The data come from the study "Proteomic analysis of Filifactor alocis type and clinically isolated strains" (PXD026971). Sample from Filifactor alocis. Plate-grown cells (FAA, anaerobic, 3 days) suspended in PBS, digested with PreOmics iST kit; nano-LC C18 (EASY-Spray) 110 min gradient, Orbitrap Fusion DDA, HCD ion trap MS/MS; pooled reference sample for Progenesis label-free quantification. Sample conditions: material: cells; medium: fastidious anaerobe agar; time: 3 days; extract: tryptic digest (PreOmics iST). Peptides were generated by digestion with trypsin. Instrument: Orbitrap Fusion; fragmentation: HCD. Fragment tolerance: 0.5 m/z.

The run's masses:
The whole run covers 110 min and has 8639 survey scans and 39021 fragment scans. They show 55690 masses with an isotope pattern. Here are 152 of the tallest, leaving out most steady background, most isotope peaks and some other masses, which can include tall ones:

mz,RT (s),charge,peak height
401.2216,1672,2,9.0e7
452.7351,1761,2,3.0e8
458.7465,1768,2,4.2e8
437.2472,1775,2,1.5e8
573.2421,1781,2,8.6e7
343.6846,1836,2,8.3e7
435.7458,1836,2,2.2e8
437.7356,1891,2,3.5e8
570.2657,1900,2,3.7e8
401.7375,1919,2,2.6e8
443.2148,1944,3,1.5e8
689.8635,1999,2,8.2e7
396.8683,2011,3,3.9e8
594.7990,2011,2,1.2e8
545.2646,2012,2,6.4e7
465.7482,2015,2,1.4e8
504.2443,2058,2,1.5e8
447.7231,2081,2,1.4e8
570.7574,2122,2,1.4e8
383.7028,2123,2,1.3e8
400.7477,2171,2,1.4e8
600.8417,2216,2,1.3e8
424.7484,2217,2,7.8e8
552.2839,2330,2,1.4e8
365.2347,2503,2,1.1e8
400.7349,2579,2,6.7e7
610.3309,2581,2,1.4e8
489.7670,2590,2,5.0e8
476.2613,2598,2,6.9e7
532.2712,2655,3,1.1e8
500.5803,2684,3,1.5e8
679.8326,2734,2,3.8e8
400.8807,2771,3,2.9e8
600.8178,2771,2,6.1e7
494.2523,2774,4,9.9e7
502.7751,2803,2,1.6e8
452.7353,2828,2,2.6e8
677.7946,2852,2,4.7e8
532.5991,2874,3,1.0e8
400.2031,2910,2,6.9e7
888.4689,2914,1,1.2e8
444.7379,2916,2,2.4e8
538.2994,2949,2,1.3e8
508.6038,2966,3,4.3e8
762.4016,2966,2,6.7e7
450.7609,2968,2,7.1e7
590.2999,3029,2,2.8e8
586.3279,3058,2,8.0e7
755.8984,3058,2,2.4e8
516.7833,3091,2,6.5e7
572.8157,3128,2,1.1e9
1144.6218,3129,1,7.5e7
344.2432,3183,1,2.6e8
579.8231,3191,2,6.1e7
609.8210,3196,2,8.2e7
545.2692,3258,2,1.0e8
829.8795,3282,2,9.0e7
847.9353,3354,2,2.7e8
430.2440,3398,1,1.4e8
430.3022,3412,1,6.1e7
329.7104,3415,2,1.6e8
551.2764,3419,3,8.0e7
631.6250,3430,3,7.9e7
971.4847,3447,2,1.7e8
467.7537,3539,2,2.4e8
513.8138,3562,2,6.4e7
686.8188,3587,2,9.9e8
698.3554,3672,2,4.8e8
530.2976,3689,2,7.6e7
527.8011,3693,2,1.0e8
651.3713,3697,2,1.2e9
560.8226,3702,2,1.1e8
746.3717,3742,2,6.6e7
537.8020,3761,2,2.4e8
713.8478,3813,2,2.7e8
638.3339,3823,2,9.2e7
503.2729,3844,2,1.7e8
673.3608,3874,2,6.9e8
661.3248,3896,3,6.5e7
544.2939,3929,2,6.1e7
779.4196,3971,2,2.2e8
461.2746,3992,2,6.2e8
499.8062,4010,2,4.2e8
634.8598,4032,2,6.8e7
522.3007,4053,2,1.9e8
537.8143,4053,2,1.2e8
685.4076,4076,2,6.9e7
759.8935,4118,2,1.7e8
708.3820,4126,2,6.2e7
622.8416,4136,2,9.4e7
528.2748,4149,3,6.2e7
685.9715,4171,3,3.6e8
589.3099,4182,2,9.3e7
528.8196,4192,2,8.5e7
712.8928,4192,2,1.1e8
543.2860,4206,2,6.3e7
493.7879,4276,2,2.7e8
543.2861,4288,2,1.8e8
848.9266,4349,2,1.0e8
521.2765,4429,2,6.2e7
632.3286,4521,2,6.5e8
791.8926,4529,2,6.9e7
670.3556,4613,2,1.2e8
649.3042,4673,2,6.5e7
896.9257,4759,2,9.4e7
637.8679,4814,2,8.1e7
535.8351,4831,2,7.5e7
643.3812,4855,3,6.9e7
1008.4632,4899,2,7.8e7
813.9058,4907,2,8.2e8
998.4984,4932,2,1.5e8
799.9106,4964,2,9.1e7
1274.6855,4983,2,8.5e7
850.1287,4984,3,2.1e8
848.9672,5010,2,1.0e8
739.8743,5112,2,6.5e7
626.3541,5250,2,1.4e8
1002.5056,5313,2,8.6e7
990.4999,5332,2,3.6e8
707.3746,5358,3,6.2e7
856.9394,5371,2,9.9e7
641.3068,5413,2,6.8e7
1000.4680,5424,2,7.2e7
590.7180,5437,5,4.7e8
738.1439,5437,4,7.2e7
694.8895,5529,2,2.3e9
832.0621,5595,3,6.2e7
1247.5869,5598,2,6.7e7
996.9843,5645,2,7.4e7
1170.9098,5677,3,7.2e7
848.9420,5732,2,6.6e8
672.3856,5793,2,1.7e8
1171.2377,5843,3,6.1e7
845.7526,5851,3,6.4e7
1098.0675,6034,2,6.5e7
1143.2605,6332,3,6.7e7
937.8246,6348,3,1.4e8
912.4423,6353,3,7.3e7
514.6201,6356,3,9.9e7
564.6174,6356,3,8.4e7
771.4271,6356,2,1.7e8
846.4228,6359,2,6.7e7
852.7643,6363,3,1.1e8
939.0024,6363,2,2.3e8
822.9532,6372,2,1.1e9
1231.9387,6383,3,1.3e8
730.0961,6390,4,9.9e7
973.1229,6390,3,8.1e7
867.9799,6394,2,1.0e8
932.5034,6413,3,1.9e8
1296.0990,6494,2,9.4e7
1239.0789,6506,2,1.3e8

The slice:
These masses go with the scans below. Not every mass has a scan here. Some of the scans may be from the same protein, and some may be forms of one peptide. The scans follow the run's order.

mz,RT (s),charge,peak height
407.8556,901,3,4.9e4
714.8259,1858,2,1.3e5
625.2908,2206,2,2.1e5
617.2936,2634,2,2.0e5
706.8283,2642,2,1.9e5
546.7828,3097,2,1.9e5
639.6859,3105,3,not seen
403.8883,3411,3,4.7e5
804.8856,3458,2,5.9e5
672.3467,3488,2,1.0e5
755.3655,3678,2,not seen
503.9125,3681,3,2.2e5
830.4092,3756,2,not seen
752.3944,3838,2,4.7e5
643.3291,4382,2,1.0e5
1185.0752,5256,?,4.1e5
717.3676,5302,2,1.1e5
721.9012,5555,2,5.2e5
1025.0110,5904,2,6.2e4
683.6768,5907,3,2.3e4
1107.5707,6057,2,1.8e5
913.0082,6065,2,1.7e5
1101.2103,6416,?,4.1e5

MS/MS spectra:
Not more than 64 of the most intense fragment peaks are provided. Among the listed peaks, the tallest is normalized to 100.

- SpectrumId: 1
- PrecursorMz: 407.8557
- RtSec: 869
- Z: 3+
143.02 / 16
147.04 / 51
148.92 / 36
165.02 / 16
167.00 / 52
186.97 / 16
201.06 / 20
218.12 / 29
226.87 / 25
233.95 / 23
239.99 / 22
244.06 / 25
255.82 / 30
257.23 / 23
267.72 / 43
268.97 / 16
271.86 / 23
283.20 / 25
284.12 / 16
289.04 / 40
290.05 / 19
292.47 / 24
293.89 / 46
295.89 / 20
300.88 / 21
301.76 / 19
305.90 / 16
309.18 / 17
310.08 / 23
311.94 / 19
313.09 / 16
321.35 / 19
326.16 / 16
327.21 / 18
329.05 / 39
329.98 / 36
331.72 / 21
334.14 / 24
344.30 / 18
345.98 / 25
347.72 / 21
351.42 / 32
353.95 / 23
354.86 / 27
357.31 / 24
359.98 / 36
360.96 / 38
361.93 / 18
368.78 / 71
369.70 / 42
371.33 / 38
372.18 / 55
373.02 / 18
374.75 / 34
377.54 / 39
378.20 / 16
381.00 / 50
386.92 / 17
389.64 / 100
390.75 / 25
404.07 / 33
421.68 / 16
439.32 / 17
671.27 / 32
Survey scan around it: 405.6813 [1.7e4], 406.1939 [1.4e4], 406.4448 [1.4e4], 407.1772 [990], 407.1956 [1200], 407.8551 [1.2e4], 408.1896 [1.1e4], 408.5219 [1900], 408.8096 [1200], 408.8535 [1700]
Ion assignments: none
Shortlist: unknown

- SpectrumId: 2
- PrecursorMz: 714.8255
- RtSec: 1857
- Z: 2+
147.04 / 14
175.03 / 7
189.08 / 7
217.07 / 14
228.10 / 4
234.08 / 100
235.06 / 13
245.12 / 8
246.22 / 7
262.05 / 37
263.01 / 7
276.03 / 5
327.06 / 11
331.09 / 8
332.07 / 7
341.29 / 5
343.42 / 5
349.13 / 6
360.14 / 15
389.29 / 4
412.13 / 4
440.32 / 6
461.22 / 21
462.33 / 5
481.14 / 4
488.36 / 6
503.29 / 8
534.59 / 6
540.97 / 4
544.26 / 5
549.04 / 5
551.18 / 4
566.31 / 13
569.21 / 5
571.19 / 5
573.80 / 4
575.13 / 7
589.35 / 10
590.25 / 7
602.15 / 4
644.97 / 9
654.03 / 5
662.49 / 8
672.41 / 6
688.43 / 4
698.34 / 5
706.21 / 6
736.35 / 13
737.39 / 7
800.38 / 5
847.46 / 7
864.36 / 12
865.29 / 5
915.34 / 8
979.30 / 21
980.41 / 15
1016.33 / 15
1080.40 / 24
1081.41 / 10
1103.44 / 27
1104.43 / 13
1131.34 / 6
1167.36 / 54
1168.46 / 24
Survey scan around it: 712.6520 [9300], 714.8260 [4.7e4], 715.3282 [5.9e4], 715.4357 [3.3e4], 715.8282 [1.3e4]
Ion assignments: y1 +K 147.04, y3 +NV 360.14, y4 +T 461.22, y5 +Q 589.35, y6 +M(+15.99) 736.35, y7 +Q 864.36, y8 +D 979.30, y9 +T 1080.40, y10 +S 1167.36, b2 +NF 262.05, b3 +S 349.13, y2-H2O 228.10, y5-H2O 571.19, b2-NH3 245.12, b3-H2O 331.09, a2 234.08, y4 13C 462.33, y6 13C 737.39, y7 13C 865.29, y8 13C 980.41, y9 13C 1081.41, y10 13C 1168.46
Shortlist: {"NFSTDQM(+15.99)QTNVK": "99%"}

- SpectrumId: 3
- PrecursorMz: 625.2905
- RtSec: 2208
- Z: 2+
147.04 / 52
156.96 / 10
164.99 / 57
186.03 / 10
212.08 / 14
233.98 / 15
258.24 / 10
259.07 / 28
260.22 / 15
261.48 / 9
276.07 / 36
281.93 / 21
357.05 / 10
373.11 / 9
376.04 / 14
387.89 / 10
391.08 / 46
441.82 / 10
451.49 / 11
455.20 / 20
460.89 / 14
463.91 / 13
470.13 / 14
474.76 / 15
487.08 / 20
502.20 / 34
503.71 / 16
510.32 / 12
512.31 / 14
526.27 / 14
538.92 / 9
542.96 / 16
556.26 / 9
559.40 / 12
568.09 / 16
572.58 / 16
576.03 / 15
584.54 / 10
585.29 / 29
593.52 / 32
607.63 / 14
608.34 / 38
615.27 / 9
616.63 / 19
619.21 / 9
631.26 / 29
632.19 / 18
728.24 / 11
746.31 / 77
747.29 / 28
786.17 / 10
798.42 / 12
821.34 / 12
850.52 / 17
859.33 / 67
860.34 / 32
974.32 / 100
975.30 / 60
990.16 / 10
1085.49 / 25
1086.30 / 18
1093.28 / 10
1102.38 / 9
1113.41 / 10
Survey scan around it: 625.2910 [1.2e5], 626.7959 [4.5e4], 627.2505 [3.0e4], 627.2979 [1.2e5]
Ion assignments: y1 +K 147.04, y4 +NQL 502.20, y5 +E 631.26, y6 +D 746.31, y7 +L 859.33, y8 +D 974.32, y9 +Q 1102.38, b2 +M(+15.99)Q 276.07, b3 +D 391.08, b5 +LD 619.21, b8 +ENQ 990.16, y6-H2O 728.24, b2-NH3 259.07, b3-H2O 373.11, b4-NH3 487.08, y6 13C 747.29, y7 13C 860.34, y8 13C 975.30
Shortlist: {"M(+15.99)QDLDENQLK": "99%"}

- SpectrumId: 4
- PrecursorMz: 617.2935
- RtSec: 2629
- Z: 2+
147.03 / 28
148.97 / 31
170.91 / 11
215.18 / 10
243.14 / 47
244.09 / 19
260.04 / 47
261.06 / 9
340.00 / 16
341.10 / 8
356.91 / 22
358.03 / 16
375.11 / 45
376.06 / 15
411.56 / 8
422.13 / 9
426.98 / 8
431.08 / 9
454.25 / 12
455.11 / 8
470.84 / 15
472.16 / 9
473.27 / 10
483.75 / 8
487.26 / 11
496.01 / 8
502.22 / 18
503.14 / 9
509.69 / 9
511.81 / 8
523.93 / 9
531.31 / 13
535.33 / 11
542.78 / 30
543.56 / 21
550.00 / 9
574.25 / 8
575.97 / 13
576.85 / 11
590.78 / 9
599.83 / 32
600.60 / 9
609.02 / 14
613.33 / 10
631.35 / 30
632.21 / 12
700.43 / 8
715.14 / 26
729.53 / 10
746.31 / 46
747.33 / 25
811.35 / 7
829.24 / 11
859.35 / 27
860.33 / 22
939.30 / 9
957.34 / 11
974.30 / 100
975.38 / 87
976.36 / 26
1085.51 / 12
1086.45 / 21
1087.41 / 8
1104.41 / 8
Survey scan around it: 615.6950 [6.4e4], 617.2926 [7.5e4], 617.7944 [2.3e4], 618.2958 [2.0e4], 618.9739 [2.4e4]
Compared with scan 3, the neutral mass is about 15.99 Da lighter. The peaks in common include scan 3's y1, y4, y5, y6 and y7. Shifted by that mass: scan 3's b3 to 375.11.
Ion assignments: y1 +K 147.03, y4 +NQL 502.22, y5 +E 631.35, y6 +D 746.31, y7 +L 859.35, b3 +MQD 375.11, y9-H2O²⁺ 542.78, b6-NH3 715.14, b7-NH3 829.24, y2-NH3 or b2-NH3 243.14, b2 or y2 260.04, y8-NH3 or b8-NH3 957.34, b8 or y8 974.30, b3 13C 376.06, y5 13C 632.21, y6 13C 747.33
Shortlist: {"MQDLDENQLK": "99%"}

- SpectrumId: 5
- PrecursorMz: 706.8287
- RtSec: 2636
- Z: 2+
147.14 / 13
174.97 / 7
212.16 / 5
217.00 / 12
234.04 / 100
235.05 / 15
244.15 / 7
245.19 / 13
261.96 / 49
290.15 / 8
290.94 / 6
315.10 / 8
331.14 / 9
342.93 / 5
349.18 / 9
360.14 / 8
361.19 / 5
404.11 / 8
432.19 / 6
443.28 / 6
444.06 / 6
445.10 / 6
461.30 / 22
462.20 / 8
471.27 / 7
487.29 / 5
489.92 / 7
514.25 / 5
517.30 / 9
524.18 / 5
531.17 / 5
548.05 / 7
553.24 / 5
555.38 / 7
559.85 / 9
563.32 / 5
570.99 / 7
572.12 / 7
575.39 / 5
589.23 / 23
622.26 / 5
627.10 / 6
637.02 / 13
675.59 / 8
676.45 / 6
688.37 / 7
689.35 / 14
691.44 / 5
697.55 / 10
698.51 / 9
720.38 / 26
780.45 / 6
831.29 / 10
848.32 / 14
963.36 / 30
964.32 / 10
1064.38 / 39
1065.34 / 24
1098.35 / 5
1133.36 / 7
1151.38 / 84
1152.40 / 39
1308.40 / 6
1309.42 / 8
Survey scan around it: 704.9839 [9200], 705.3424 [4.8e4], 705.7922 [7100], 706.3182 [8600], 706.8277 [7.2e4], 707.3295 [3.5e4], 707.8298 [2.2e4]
Against scan 2, the neutral mass is about 15.99 Da lighter. Recurring here: that scan's b2, b3, y1, y3, y4 and y5. Moved by the same mass: scan 2's y6 to 720.38, y7 to 848.32, y8 to 963.36, y9 to 1064.38, y10 to 1151.38.
Ion assignments: y1 +K 147.14, y3 +NV 360.14, y4 +T 461.30, y5 +Q 589.23, y6 +M 720.38, y7 +Q 848.32, y8 +D 963.36, y9 +T 1064.38, y10 +S 1151.38, b2 +NF 261.96, b3 +S 349.18, y4-H2O 443.28, y5-NH3 572.12, y7-NH3 831.29, y10-H2O 1133.36, b2-H2O 244.15, b2-NH3 245.19, b3-H2O 331.14, b4-H2O 432.19, b5-NH3 548.05, a2 234.04, precursor-H2O²⁺ 697.55, y4 13C 462.20, y8 13C 964.32, y9 13C 1065.34, y10 13C 1152.40
Shortlist: {"NFSTDQMQTNVK": "99%"}

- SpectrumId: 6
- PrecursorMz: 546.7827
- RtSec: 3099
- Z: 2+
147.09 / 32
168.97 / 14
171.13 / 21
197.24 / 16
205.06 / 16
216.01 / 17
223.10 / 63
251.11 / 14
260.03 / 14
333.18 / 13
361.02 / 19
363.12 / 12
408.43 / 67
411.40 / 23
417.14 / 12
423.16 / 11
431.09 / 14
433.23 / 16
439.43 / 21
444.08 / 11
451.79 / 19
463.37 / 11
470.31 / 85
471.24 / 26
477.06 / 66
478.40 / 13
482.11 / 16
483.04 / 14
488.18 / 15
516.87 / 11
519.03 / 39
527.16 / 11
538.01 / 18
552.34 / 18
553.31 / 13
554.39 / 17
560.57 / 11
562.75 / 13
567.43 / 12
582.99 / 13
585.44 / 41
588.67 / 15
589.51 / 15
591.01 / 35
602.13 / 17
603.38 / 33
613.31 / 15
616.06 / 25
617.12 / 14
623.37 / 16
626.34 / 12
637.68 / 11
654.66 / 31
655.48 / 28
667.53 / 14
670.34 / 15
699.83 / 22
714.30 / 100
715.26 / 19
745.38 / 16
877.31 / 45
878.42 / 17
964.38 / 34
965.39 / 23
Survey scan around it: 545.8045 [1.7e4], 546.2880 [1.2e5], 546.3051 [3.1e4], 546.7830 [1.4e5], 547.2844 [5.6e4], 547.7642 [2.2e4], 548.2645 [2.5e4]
Ion assignments: y1 +K 147.09, y2 +L 260.03, y4 +PI 470.31, y5 +D 585.44, y6 +E 714.30, y7 +Y 877.31, y7²⁺ 439.43, y8 +S 964.38, b3 +GAS 216.01, b6 +YED 623.37, b4-H2O 361.02, precursor-H2O²⁺ 538.01, y4 13C 471.24, y6 13C 715.26, y7 13C 878.42, y8 13C 965.39
Shortlist: {"GASYEDPILK": "95%"}

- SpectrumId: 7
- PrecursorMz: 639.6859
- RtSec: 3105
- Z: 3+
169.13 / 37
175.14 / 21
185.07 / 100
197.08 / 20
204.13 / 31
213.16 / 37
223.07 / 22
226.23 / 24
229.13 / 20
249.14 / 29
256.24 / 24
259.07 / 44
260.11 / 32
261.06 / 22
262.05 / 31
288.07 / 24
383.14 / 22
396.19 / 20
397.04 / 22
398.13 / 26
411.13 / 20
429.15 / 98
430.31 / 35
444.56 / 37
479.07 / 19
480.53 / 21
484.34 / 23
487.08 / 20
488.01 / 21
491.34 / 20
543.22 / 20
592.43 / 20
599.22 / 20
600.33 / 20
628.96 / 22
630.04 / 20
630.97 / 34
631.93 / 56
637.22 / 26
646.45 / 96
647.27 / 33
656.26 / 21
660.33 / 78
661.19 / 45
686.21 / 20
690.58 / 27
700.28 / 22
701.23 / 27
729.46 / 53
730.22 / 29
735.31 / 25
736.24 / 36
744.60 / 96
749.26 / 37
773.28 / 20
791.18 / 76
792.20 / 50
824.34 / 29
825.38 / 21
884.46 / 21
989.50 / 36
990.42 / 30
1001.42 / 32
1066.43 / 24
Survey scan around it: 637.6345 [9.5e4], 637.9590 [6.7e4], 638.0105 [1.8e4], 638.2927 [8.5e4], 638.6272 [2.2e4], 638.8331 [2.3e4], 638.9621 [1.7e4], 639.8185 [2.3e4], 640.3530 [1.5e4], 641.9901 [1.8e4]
Ion assignments: none
Shortlist: unidentified

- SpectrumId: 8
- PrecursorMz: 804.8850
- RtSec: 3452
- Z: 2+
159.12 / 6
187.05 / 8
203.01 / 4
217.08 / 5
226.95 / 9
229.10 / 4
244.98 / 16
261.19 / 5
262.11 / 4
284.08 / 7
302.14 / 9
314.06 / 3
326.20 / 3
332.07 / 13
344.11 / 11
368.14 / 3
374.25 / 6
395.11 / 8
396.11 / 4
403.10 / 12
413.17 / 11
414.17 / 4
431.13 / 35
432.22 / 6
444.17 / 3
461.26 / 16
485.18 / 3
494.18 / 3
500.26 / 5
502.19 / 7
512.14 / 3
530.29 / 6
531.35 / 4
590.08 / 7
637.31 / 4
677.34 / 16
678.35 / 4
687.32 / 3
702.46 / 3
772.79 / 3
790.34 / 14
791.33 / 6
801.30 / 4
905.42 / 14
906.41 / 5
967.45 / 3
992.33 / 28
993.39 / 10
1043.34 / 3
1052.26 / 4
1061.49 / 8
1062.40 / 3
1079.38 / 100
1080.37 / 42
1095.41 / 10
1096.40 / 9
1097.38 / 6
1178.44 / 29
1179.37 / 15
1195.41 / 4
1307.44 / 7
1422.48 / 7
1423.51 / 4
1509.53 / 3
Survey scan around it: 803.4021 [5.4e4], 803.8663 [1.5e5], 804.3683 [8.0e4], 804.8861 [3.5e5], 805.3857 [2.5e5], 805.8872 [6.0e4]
Ion assignments: y2 +NK 261.19, y3 +L 374.25, y4 +S 461.26, y6 +SE 677.34, y7 +L 790.34, y8 +D 905.42, y9 +S 992.33, y10 +S 1079.38, y11 +V 1178.44, y12 +E 1307.44, y13 +D 1422.48, y14 +S 1509.53, b2 +VS 187.05, b3 +D 302.14, b4 +E 431.13, b5 +V 530.29, y10-H2O 1061.49, b3-H2O 284.08, b4-H2O 413.17, b5-H2O 512.14, b8-H2O 801.30, a2 159.12, a4 403.10, a5 502.19, b4-H2O 13C 414.17, b4 13C 432.22, y6 13C 678.35, y8 13C 906.41, y9 13C 993.39, y10 13C 1080.37, y11 13C 1179.37, y13 13C 1423.51
Shortlist: {"VSDEVSSDLSESLNK": "99%"}

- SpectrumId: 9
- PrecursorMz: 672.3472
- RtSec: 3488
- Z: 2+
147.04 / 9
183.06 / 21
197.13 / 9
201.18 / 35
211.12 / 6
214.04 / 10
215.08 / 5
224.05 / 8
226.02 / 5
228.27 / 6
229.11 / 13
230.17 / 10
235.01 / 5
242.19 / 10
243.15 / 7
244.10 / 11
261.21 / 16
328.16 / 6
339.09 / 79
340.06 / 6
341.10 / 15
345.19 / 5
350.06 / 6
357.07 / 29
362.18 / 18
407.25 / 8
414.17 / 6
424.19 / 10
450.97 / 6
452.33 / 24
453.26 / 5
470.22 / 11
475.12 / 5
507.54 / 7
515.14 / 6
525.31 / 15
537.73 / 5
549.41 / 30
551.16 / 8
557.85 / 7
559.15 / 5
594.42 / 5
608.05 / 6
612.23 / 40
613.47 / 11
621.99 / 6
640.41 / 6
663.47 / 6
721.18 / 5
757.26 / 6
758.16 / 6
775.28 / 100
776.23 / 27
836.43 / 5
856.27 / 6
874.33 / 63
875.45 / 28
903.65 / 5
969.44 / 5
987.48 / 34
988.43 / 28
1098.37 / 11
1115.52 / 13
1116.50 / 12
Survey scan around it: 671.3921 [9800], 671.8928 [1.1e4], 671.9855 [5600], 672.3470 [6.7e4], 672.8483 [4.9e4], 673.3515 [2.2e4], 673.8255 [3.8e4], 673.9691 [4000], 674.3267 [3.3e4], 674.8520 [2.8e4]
Ion assignments: y1 +K 147.04, y2 +N 261.21, y3 +T 362.18, y4 +Y 525.31, y5 +S 612.23, y6 +Y 775.28, y7 +V 874.33, y8 +L 987.48, y9 +Q 1115.52, b2 +EV 229.11, b3 +Q 357.07, b4 +L 470.22, y2-NH3 244.10, y3-NH3 345.19, y6-H2O 757.26, y8-H2O 969.44, y9-H2O²⁺ 549.41, b2-H2O 211.12, b3-H2O 339.09, b4-H2O 452.33, a2 201.18, precursor-H2O²⁺ 663.47, y6 13C 776.23, y7 13C 875.45, y8 13C 988.43
Shortlist: {"EVQLVYSYTNK": "99%"}

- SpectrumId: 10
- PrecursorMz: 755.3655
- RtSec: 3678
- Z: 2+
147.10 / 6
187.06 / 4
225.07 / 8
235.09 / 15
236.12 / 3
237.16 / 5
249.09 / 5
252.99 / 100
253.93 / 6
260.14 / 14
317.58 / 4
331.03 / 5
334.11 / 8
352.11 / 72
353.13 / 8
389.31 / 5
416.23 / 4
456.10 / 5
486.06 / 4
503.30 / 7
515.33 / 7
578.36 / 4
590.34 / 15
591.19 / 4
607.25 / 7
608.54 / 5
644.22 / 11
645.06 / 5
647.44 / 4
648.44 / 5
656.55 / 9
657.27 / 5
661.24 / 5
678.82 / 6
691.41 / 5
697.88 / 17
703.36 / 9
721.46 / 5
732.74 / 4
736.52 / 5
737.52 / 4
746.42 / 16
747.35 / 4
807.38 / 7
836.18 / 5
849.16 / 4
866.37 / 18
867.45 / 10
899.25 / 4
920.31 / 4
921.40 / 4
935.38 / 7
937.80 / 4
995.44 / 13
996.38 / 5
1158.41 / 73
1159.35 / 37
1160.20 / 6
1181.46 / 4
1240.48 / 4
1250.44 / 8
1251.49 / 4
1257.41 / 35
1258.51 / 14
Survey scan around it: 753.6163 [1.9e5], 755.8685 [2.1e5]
Ion assignments: y1 +K 147.10, y2 +I 260.14, y3 +E 389.31, y4 +N 503.30, y5 +S 590.34, y6 +I 703.36, y7 +Y 866.37, y8 +E 995.44, y9 +Y 1158.41, y10 +V 1257.41, y11²⁺ +H 697.88, b2 +DH 252.99, b3 +V 352.11, b5 +YE 644.22, b6 +Y 807.38, b7 +I 920.31, b10 +SNE 1250.44, y10-NH3 1240.48, b2-H2O 235.09, b3-H2O 334.11, a2 225.07, precursor-H2O²⁺ 746.42, b3 13C 353.13, y5 13C 591.19, b5 13C 645.06, y7 13C 867.45, y8 13C 996.38, y9 13C 1159.35, b10 13C 1251.49, y10 13C 1258.51
Shortlist: {"DHVYEYISNEIK": "99%"}

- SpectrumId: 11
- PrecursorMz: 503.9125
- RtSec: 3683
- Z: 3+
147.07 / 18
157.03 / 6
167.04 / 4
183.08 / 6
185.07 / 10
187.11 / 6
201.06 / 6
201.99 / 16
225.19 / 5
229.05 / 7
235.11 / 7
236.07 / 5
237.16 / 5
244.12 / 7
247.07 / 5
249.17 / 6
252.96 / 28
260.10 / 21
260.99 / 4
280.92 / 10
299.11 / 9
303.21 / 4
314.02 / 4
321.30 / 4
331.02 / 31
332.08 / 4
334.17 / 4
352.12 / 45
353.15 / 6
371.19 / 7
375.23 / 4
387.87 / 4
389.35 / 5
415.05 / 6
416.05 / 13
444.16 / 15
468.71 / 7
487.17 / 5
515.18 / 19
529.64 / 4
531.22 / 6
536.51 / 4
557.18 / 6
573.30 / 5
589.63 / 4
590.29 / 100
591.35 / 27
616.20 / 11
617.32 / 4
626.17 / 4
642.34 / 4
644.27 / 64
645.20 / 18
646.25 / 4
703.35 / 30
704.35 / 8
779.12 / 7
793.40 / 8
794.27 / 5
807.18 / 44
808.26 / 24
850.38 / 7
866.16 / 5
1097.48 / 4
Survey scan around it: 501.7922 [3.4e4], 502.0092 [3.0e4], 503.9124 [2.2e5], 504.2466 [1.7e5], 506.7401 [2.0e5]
The same neutral mass as scan 10, at another charge and at about the same time. Shared peaks include that scan's b2, b5, b6, y1, y2, y3, y5 and y6.
Ion assignments: y1 +K 147.07, y2 +I 260.10, y3 +E 389.35, y5 +SN 590.29, y6 +I 703.35, b2 +DH 252.96, b4 +VY 515.18, b5 +E 644.27, b6 +Y 807.18, y3-H2O 371.19, y5-NH3 573.30, b2-H2O 235.11, b3-H2O 334.17, a4 487.17, a5 616.20, b3 or y6²⁺ 352.12, y5 13C 591.35, b5 13C 645.20, y6 13C 704.35, b6 13C 808.26
Shortlist: {"DHVYEYISNEIK": "99%"}

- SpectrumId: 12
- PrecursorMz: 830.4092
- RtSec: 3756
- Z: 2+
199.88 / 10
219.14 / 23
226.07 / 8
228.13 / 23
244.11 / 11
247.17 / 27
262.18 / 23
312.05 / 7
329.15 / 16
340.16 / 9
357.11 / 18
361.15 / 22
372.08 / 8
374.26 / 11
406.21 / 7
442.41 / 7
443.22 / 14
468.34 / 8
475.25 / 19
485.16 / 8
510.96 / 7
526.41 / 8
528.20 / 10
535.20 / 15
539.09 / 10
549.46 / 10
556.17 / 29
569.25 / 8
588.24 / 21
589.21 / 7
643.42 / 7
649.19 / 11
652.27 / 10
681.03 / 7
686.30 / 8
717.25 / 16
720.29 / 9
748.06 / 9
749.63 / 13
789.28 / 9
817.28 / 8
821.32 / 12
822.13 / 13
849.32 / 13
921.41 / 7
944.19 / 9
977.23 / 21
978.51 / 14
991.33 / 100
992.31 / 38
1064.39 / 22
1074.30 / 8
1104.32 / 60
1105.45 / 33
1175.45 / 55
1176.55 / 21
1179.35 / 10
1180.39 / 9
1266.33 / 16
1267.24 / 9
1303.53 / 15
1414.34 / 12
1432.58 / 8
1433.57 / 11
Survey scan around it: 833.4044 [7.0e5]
Ion assignments: y2 +SR 262.18, y3 +V 361.15, y4 +N 475.25, y5 +L 588.24, y6 +E 717.25, y8 +C(+57.02)N 991.33, y9 +I 1104.32, y10 +A 1175.45, y11 +Q 1303.53, y12 +E 1432.58, b2 +IN 228.13, b3 +E 357.11, b4 +Q 485.16, b5 +A 556.17, y2-H2O 244.11, y11-H2O²⁺ 643.42, b3-NH3 340.16, b5-NH3 539.09, b6-NH3 652.27, a3 329.15, a5 528.20, precursor-H2O²⁺ 821.32, y5 13C 589.21, y8 13C 992.31, y9 13C 1105.45, y10 13C 1176.55
Shortlist: {"INEQAIC(+57.02)NELNVSR": "99%"}

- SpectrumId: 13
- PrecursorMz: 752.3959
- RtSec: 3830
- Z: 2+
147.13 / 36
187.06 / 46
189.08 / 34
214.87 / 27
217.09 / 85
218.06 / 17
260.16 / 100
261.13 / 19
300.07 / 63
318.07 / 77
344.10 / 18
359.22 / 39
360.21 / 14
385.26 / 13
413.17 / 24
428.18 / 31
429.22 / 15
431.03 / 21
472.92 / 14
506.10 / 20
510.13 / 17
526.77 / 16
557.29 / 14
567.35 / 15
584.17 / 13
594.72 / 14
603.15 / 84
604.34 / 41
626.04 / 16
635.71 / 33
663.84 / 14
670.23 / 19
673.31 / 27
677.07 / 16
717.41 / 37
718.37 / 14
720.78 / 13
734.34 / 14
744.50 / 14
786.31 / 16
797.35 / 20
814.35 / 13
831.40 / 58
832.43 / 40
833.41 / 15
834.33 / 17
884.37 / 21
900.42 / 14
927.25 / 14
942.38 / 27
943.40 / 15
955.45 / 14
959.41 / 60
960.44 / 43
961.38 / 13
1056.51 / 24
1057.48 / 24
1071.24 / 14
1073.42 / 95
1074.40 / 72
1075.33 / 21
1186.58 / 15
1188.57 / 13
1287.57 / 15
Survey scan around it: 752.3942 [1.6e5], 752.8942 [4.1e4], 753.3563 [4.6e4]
Ion assignments: y1 +K 147.13, y2 +I 260.16, y3 +V 359.22, y5 +PF 603.15, y6 +N 717.41, y7 +N 831.40, y8 +Q 959.41, y9 +N 1073.42, y10 +L 1186.58, y11 +T 1287.57, b2 +SE 217.09, b3 +T 318.07, b4 +L 431.03, b6 +NQ 673.31, y9-NH3 1056.51, b3-H2O 300.07, b4-H2O 413.17, b8-NH3 884.37, a2 189.08, y3 13C 360.21, y5 13C 604.34, y6 13C 718.37, y7 13C 832.43, y8 13C 960.44, y9 13C 1074.40
Shortlist: {"SETLNQNNPFVIK": "99%"}

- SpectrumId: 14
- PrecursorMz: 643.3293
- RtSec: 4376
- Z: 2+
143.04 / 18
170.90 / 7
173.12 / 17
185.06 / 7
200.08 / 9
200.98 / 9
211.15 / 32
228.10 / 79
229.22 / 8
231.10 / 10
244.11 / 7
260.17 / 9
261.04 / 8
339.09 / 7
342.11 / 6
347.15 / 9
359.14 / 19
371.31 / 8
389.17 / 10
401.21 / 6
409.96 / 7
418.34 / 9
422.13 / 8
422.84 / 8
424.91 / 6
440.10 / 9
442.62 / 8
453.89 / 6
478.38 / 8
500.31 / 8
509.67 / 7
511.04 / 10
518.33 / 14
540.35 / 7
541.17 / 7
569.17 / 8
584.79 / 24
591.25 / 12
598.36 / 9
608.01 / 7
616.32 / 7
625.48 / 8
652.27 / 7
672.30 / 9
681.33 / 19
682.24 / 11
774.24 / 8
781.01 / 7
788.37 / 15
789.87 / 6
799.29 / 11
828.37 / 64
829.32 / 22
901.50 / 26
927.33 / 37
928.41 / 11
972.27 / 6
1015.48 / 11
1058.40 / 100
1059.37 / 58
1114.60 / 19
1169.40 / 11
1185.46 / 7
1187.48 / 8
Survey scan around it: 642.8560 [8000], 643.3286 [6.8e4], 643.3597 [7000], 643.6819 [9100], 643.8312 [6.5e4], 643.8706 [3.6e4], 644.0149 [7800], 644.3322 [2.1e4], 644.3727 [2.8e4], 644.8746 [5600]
Ion assignments: y2 +LK 260.17, y3 +E 389.17, y4 +E 518.33, y5 +Y 681.33, y6 +F 828.37, y7 +V 927.33, y8 +M 1058.40, b2 +VQ 228.10, b3 +M 359.14, y3-H2O 371.31, y4-H2O 500.31, y9-H2O²⁺ 584.79, b2-NH3 211.15, b3-NH3 342.11, b4-H2O 440.10, a2 200.08, y5 13C 682.24, y6 13C 829.32, y7 13C 928.41, y8 13C 1059.37
Shortlist: {"VQMVFYEELK": "99%"}

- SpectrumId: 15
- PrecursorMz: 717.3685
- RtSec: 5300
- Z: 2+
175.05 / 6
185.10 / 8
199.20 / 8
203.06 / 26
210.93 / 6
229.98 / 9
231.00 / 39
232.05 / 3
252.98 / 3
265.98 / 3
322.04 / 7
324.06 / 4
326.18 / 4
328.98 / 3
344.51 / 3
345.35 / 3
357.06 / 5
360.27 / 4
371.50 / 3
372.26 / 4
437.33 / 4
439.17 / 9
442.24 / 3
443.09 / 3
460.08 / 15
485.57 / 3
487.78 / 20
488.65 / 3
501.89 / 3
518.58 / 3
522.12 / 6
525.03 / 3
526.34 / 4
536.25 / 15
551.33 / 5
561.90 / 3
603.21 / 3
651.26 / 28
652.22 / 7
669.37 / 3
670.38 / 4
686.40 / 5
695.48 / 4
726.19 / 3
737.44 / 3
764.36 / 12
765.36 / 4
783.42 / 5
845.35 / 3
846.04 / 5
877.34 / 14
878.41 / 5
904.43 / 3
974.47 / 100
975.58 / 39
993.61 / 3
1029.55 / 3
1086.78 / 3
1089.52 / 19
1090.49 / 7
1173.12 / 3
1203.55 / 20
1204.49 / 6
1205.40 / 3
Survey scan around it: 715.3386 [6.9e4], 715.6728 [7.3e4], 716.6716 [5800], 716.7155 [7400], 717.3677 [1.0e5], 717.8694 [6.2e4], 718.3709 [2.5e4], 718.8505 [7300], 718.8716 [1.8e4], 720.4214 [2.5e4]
Ion assignments: y1 +R 175.05, y2 +F 322.04, y4 +TI 536.25, y5 +D 651.26, y6 +I 764.36, y7 +L 877.34, y7²⁺ 439.17, y8 +P 974.47, y8²⁺ 487.78, y9 +D 1089.52, y10 +N 1203.55, b2 +TE 231.00, b4 +ND 460.08, b7 +PLI 783.42, a2 203.06, y7 13C 878.41, y8 13C 975.58, y9 13C 1090.49, y10 13C 1204.49
Shortlist: {"TENDPLIDTIFR": "99%"}

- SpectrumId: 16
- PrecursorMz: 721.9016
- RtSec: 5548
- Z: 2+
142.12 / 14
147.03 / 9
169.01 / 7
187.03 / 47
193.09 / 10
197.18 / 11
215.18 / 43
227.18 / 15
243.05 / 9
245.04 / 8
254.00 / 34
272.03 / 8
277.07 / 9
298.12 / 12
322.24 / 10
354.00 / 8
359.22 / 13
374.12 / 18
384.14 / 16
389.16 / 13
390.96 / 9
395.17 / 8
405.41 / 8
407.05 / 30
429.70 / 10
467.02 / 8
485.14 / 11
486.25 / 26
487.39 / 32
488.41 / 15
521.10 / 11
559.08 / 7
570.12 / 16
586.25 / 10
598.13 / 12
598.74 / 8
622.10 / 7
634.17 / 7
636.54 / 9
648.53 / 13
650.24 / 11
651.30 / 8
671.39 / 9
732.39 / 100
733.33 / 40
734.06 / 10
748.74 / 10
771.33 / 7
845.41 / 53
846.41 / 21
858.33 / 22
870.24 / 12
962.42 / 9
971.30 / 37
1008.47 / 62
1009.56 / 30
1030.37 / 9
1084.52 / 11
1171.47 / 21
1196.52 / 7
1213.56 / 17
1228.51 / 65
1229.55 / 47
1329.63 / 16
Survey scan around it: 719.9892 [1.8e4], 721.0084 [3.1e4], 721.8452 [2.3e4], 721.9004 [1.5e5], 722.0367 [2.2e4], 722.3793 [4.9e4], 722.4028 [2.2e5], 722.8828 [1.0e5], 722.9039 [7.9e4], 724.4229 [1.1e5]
Ion assignments: y1 +K 147.03, y3 +LV 359.22, y6 +PFE 732.39, y7 +L 845.41, y8 +Y 1008.47, y9 +Y 1171.47, y9²⁺ 586.25, y10 +G 1228.51, y11 +T 1329.63, b2 +LT 215.18, b3 +G 272.03, b5 +YY 598.13, b9 1084.52, b2-H2O 197.18, b3-H2O 254.00, a2 187.03, a4 407.05, a5 570.12, y6 13C 733.33, y7 13C 846.41, y8 13C 1009.56, y10 13C 1229.55
Shortlist: {"LTGYYLPFELVK": "99%"}

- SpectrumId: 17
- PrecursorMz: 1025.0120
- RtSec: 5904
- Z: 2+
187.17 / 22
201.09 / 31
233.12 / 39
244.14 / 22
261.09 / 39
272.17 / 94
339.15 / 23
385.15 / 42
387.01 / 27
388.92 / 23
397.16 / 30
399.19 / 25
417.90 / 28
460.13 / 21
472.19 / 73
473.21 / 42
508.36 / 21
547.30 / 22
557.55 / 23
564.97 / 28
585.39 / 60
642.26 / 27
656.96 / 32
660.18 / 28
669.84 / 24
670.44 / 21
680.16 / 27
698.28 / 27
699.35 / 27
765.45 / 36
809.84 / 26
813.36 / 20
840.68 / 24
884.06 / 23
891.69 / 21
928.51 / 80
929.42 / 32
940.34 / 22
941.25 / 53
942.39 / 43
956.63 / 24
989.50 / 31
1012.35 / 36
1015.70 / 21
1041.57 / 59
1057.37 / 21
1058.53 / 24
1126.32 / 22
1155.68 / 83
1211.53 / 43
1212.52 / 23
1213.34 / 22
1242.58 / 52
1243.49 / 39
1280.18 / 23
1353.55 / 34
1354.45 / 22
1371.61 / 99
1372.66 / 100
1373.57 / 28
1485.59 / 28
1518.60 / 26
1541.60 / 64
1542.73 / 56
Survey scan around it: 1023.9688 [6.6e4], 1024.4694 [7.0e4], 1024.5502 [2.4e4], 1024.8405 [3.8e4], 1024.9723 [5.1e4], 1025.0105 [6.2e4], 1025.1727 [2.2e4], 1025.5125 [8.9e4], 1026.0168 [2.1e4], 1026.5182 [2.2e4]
Ion assignments: y2 +PR 272.17, y3 +L 385.15, y4 +S 472.19, y5 +I 585.39, y6 +I 698.28, y7 +D 813.36, y8 +D 928.51, y9 +L 1041.57, y10 +N 1155.68, y11 +S 1242.58, y12 +E 1371.61, y14 +GI 1541.60, b5 508.36, b6 +G 564.97, b6-H2O 547.30, b7-H2O 660.18, y8 13C 929.42, y11 13C 1243.49, y12 13C 1372.66, y14 13C 1542.73
Shortlist: {"SSFGEGIESNLDDIISLPR": "99%"}

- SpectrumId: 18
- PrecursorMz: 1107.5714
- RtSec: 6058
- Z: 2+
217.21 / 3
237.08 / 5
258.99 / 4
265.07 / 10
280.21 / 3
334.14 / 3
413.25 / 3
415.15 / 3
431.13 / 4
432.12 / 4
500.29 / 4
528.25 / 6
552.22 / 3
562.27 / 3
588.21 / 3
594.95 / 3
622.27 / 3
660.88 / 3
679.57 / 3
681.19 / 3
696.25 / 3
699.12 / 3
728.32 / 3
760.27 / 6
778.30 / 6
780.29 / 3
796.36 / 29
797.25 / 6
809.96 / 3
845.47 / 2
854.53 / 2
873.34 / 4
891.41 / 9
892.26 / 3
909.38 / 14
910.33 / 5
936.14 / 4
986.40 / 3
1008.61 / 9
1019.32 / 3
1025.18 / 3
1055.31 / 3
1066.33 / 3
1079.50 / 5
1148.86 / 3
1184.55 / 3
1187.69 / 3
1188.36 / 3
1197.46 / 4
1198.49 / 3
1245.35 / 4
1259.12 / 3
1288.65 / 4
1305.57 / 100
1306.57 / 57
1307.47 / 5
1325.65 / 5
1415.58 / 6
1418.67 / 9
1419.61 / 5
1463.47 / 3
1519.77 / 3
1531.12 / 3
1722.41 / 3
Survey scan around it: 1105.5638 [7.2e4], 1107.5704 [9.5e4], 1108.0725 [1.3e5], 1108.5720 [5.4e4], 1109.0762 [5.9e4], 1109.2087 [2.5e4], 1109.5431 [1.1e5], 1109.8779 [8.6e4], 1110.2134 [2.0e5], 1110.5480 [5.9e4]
Ion assignments: y8 1008.61, y9 +A 1079.50, y13 1519.77, b2 +TY 265.07, y11-NH3 1288.65, b5-H2O 562.27, b11-H2O 1188.36, a2 237.08, y6 or b7 796.36, b8-H2O or y7-H2O 891.41, b8 or y7 909.38, y11 or b12 1305.57, b13 or y12 1418.67
Shortlist: {"TYVESDTLPEAVLPFYITR": "99%"}

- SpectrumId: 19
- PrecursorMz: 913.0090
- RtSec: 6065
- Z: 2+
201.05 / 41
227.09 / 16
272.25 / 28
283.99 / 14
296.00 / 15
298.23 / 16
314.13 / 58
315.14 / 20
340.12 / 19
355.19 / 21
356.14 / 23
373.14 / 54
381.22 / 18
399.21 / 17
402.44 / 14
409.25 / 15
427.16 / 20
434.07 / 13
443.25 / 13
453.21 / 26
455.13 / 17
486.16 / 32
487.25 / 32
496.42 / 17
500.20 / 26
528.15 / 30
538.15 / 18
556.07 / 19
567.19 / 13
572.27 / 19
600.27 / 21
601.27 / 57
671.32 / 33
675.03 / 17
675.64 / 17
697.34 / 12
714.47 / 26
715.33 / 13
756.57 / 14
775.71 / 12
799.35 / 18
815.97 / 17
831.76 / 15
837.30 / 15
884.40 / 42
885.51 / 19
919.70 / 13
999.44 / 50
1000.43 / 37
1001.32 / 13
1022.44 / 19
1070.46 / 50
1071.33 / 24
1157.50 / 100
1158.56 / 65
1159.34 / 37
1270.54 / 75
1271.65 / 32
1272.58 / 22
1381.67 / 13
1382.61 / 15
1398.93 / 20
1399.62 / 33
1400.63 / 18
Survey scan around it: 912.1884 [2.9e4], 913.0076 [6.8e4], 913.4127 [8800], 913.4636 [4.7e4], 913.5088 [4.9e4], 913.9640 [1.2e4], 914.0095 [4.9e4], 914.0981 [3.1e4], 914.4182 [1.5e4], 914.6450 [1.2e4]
Ion assignments: y3 +TPR 373.14, y4 +I 486.16, y5 +D 601.27, y6 +L 714.47, y8 +GL 884.40, y9 +D 999.44, y9²⁺ 500.20, y10 +A 1070.46, y11 +S 1157.50, y12 +L 1270.54, y14²⁺ +IQ 756.57, b2 +EA 201.05, b3 +L 314.13, b4 +I 427.16, y3-H2O 355.19, y3-NH3 356.14, y6-NH3 697.34, y13-NH3 1381.67, b3-H2O 296.00, b4-H2O 409.25, b5-NH3 538.15, a4 399.21, y6 13C 715.33, y8 13C 885.51, y9 13C 1000.43, y10 13C 1071.33, y11 13C 1158.56, y12 13C 1271.65
Shortlist: {"EALIQLSADGLLDITPR": "99%"}

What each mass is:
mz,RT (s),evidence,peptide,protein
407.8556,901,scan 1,no label,-
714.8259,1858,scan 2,NFSTDQM(+15.99)QTNVK,Uncharacterized protein (D6GPU9)
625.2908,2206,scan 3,M(+15.99)QDLDENQLK,Uncharacterized protein (D6GPU9)
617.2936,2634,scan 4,MQDLDENQLK,Uncharacterized protein (D6GPU9)
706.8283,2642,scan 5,NFSTDQMQTNVK,Uncharacterized protein (D6GPU9)
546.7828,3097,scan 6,GASYEDPILK,Uncharacterized protein (D6GPU9)
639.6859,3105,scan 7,no label,-
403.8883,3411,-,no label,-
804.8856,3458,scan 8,VSDEVSSDLSESLNK,Uncharacterized protein (D6GPU9)
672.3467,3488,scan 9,EVQLVYSYTNK,Stage II sporulation protein E (D6GRZ7)
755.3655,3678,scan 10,DHVYEYISNEIK,"Transcriptional regulator, GntR family (D6GTB9)"
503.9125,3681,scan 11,DHVYEYISNEIK,"Transcriptional regulator, GntR family (D6GTB9)"
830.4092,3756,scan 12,INEQAIC(+57.02)NELNVSR,"Transcriptional regulator, GntR family (D6GTB9)"
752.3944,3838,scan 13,SETLNQNNPFVIK,Uncharacterized protein (D6GPU9)
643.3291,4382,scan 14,VQMVFYEELK,Uncharacterized protein (D6GPU9)
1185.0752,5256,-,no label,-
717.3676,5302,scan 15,TENDPLIDTIFR,"Transcriptional regulator, GntR family (D6GTB9)"
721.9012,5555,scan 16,LTGYYLPFELVK,Uncharacterized protein (D6GPU9)
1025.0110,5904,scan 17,SSFGEGIESNLDDIISLPR,Stage II sporulation protein E (D6GRZ7)
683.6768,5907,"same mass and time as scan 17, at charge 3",SSFGEGIESNLDDIISLPR,Stage II sporulation protein E (D6GRZ7)
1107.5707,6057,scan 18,TYVESDTLPEAVLPFYITR,Uncharacterized protein (D6GPU9)
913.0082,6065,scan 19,EALIQLSADGLLDITPR,"Transcriptional regulator, GntR family (D6GTB9)"
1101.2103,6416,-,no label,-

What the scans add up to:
- Scans 2, 3, 4, 5, 6, 8, 13, 14, 16 and 18: 8 peptides of Uncharacterized protein (HMPREF0389_00722, D6GPU9). These scans cover residues 3-15, 104-122, 152-163, 227-236, 239-265, 364-373 and 398-407 of its 544 residues.
- Scans 9 and 17: 2 peptides of Stage II sporulation protein E (HMPREF0389_00353, D6GRZ7). These scans cover residues 60-89 of its 441 residues.
- Scans 10, 11, 12, 15 and 19: 4 peptides of Transcriptional regulator, GntR family (HMPREF0389_01357, D6GTB9). These scans cover residues 10-21, 31-44, 49-65 and 142-153 of its 218 residues.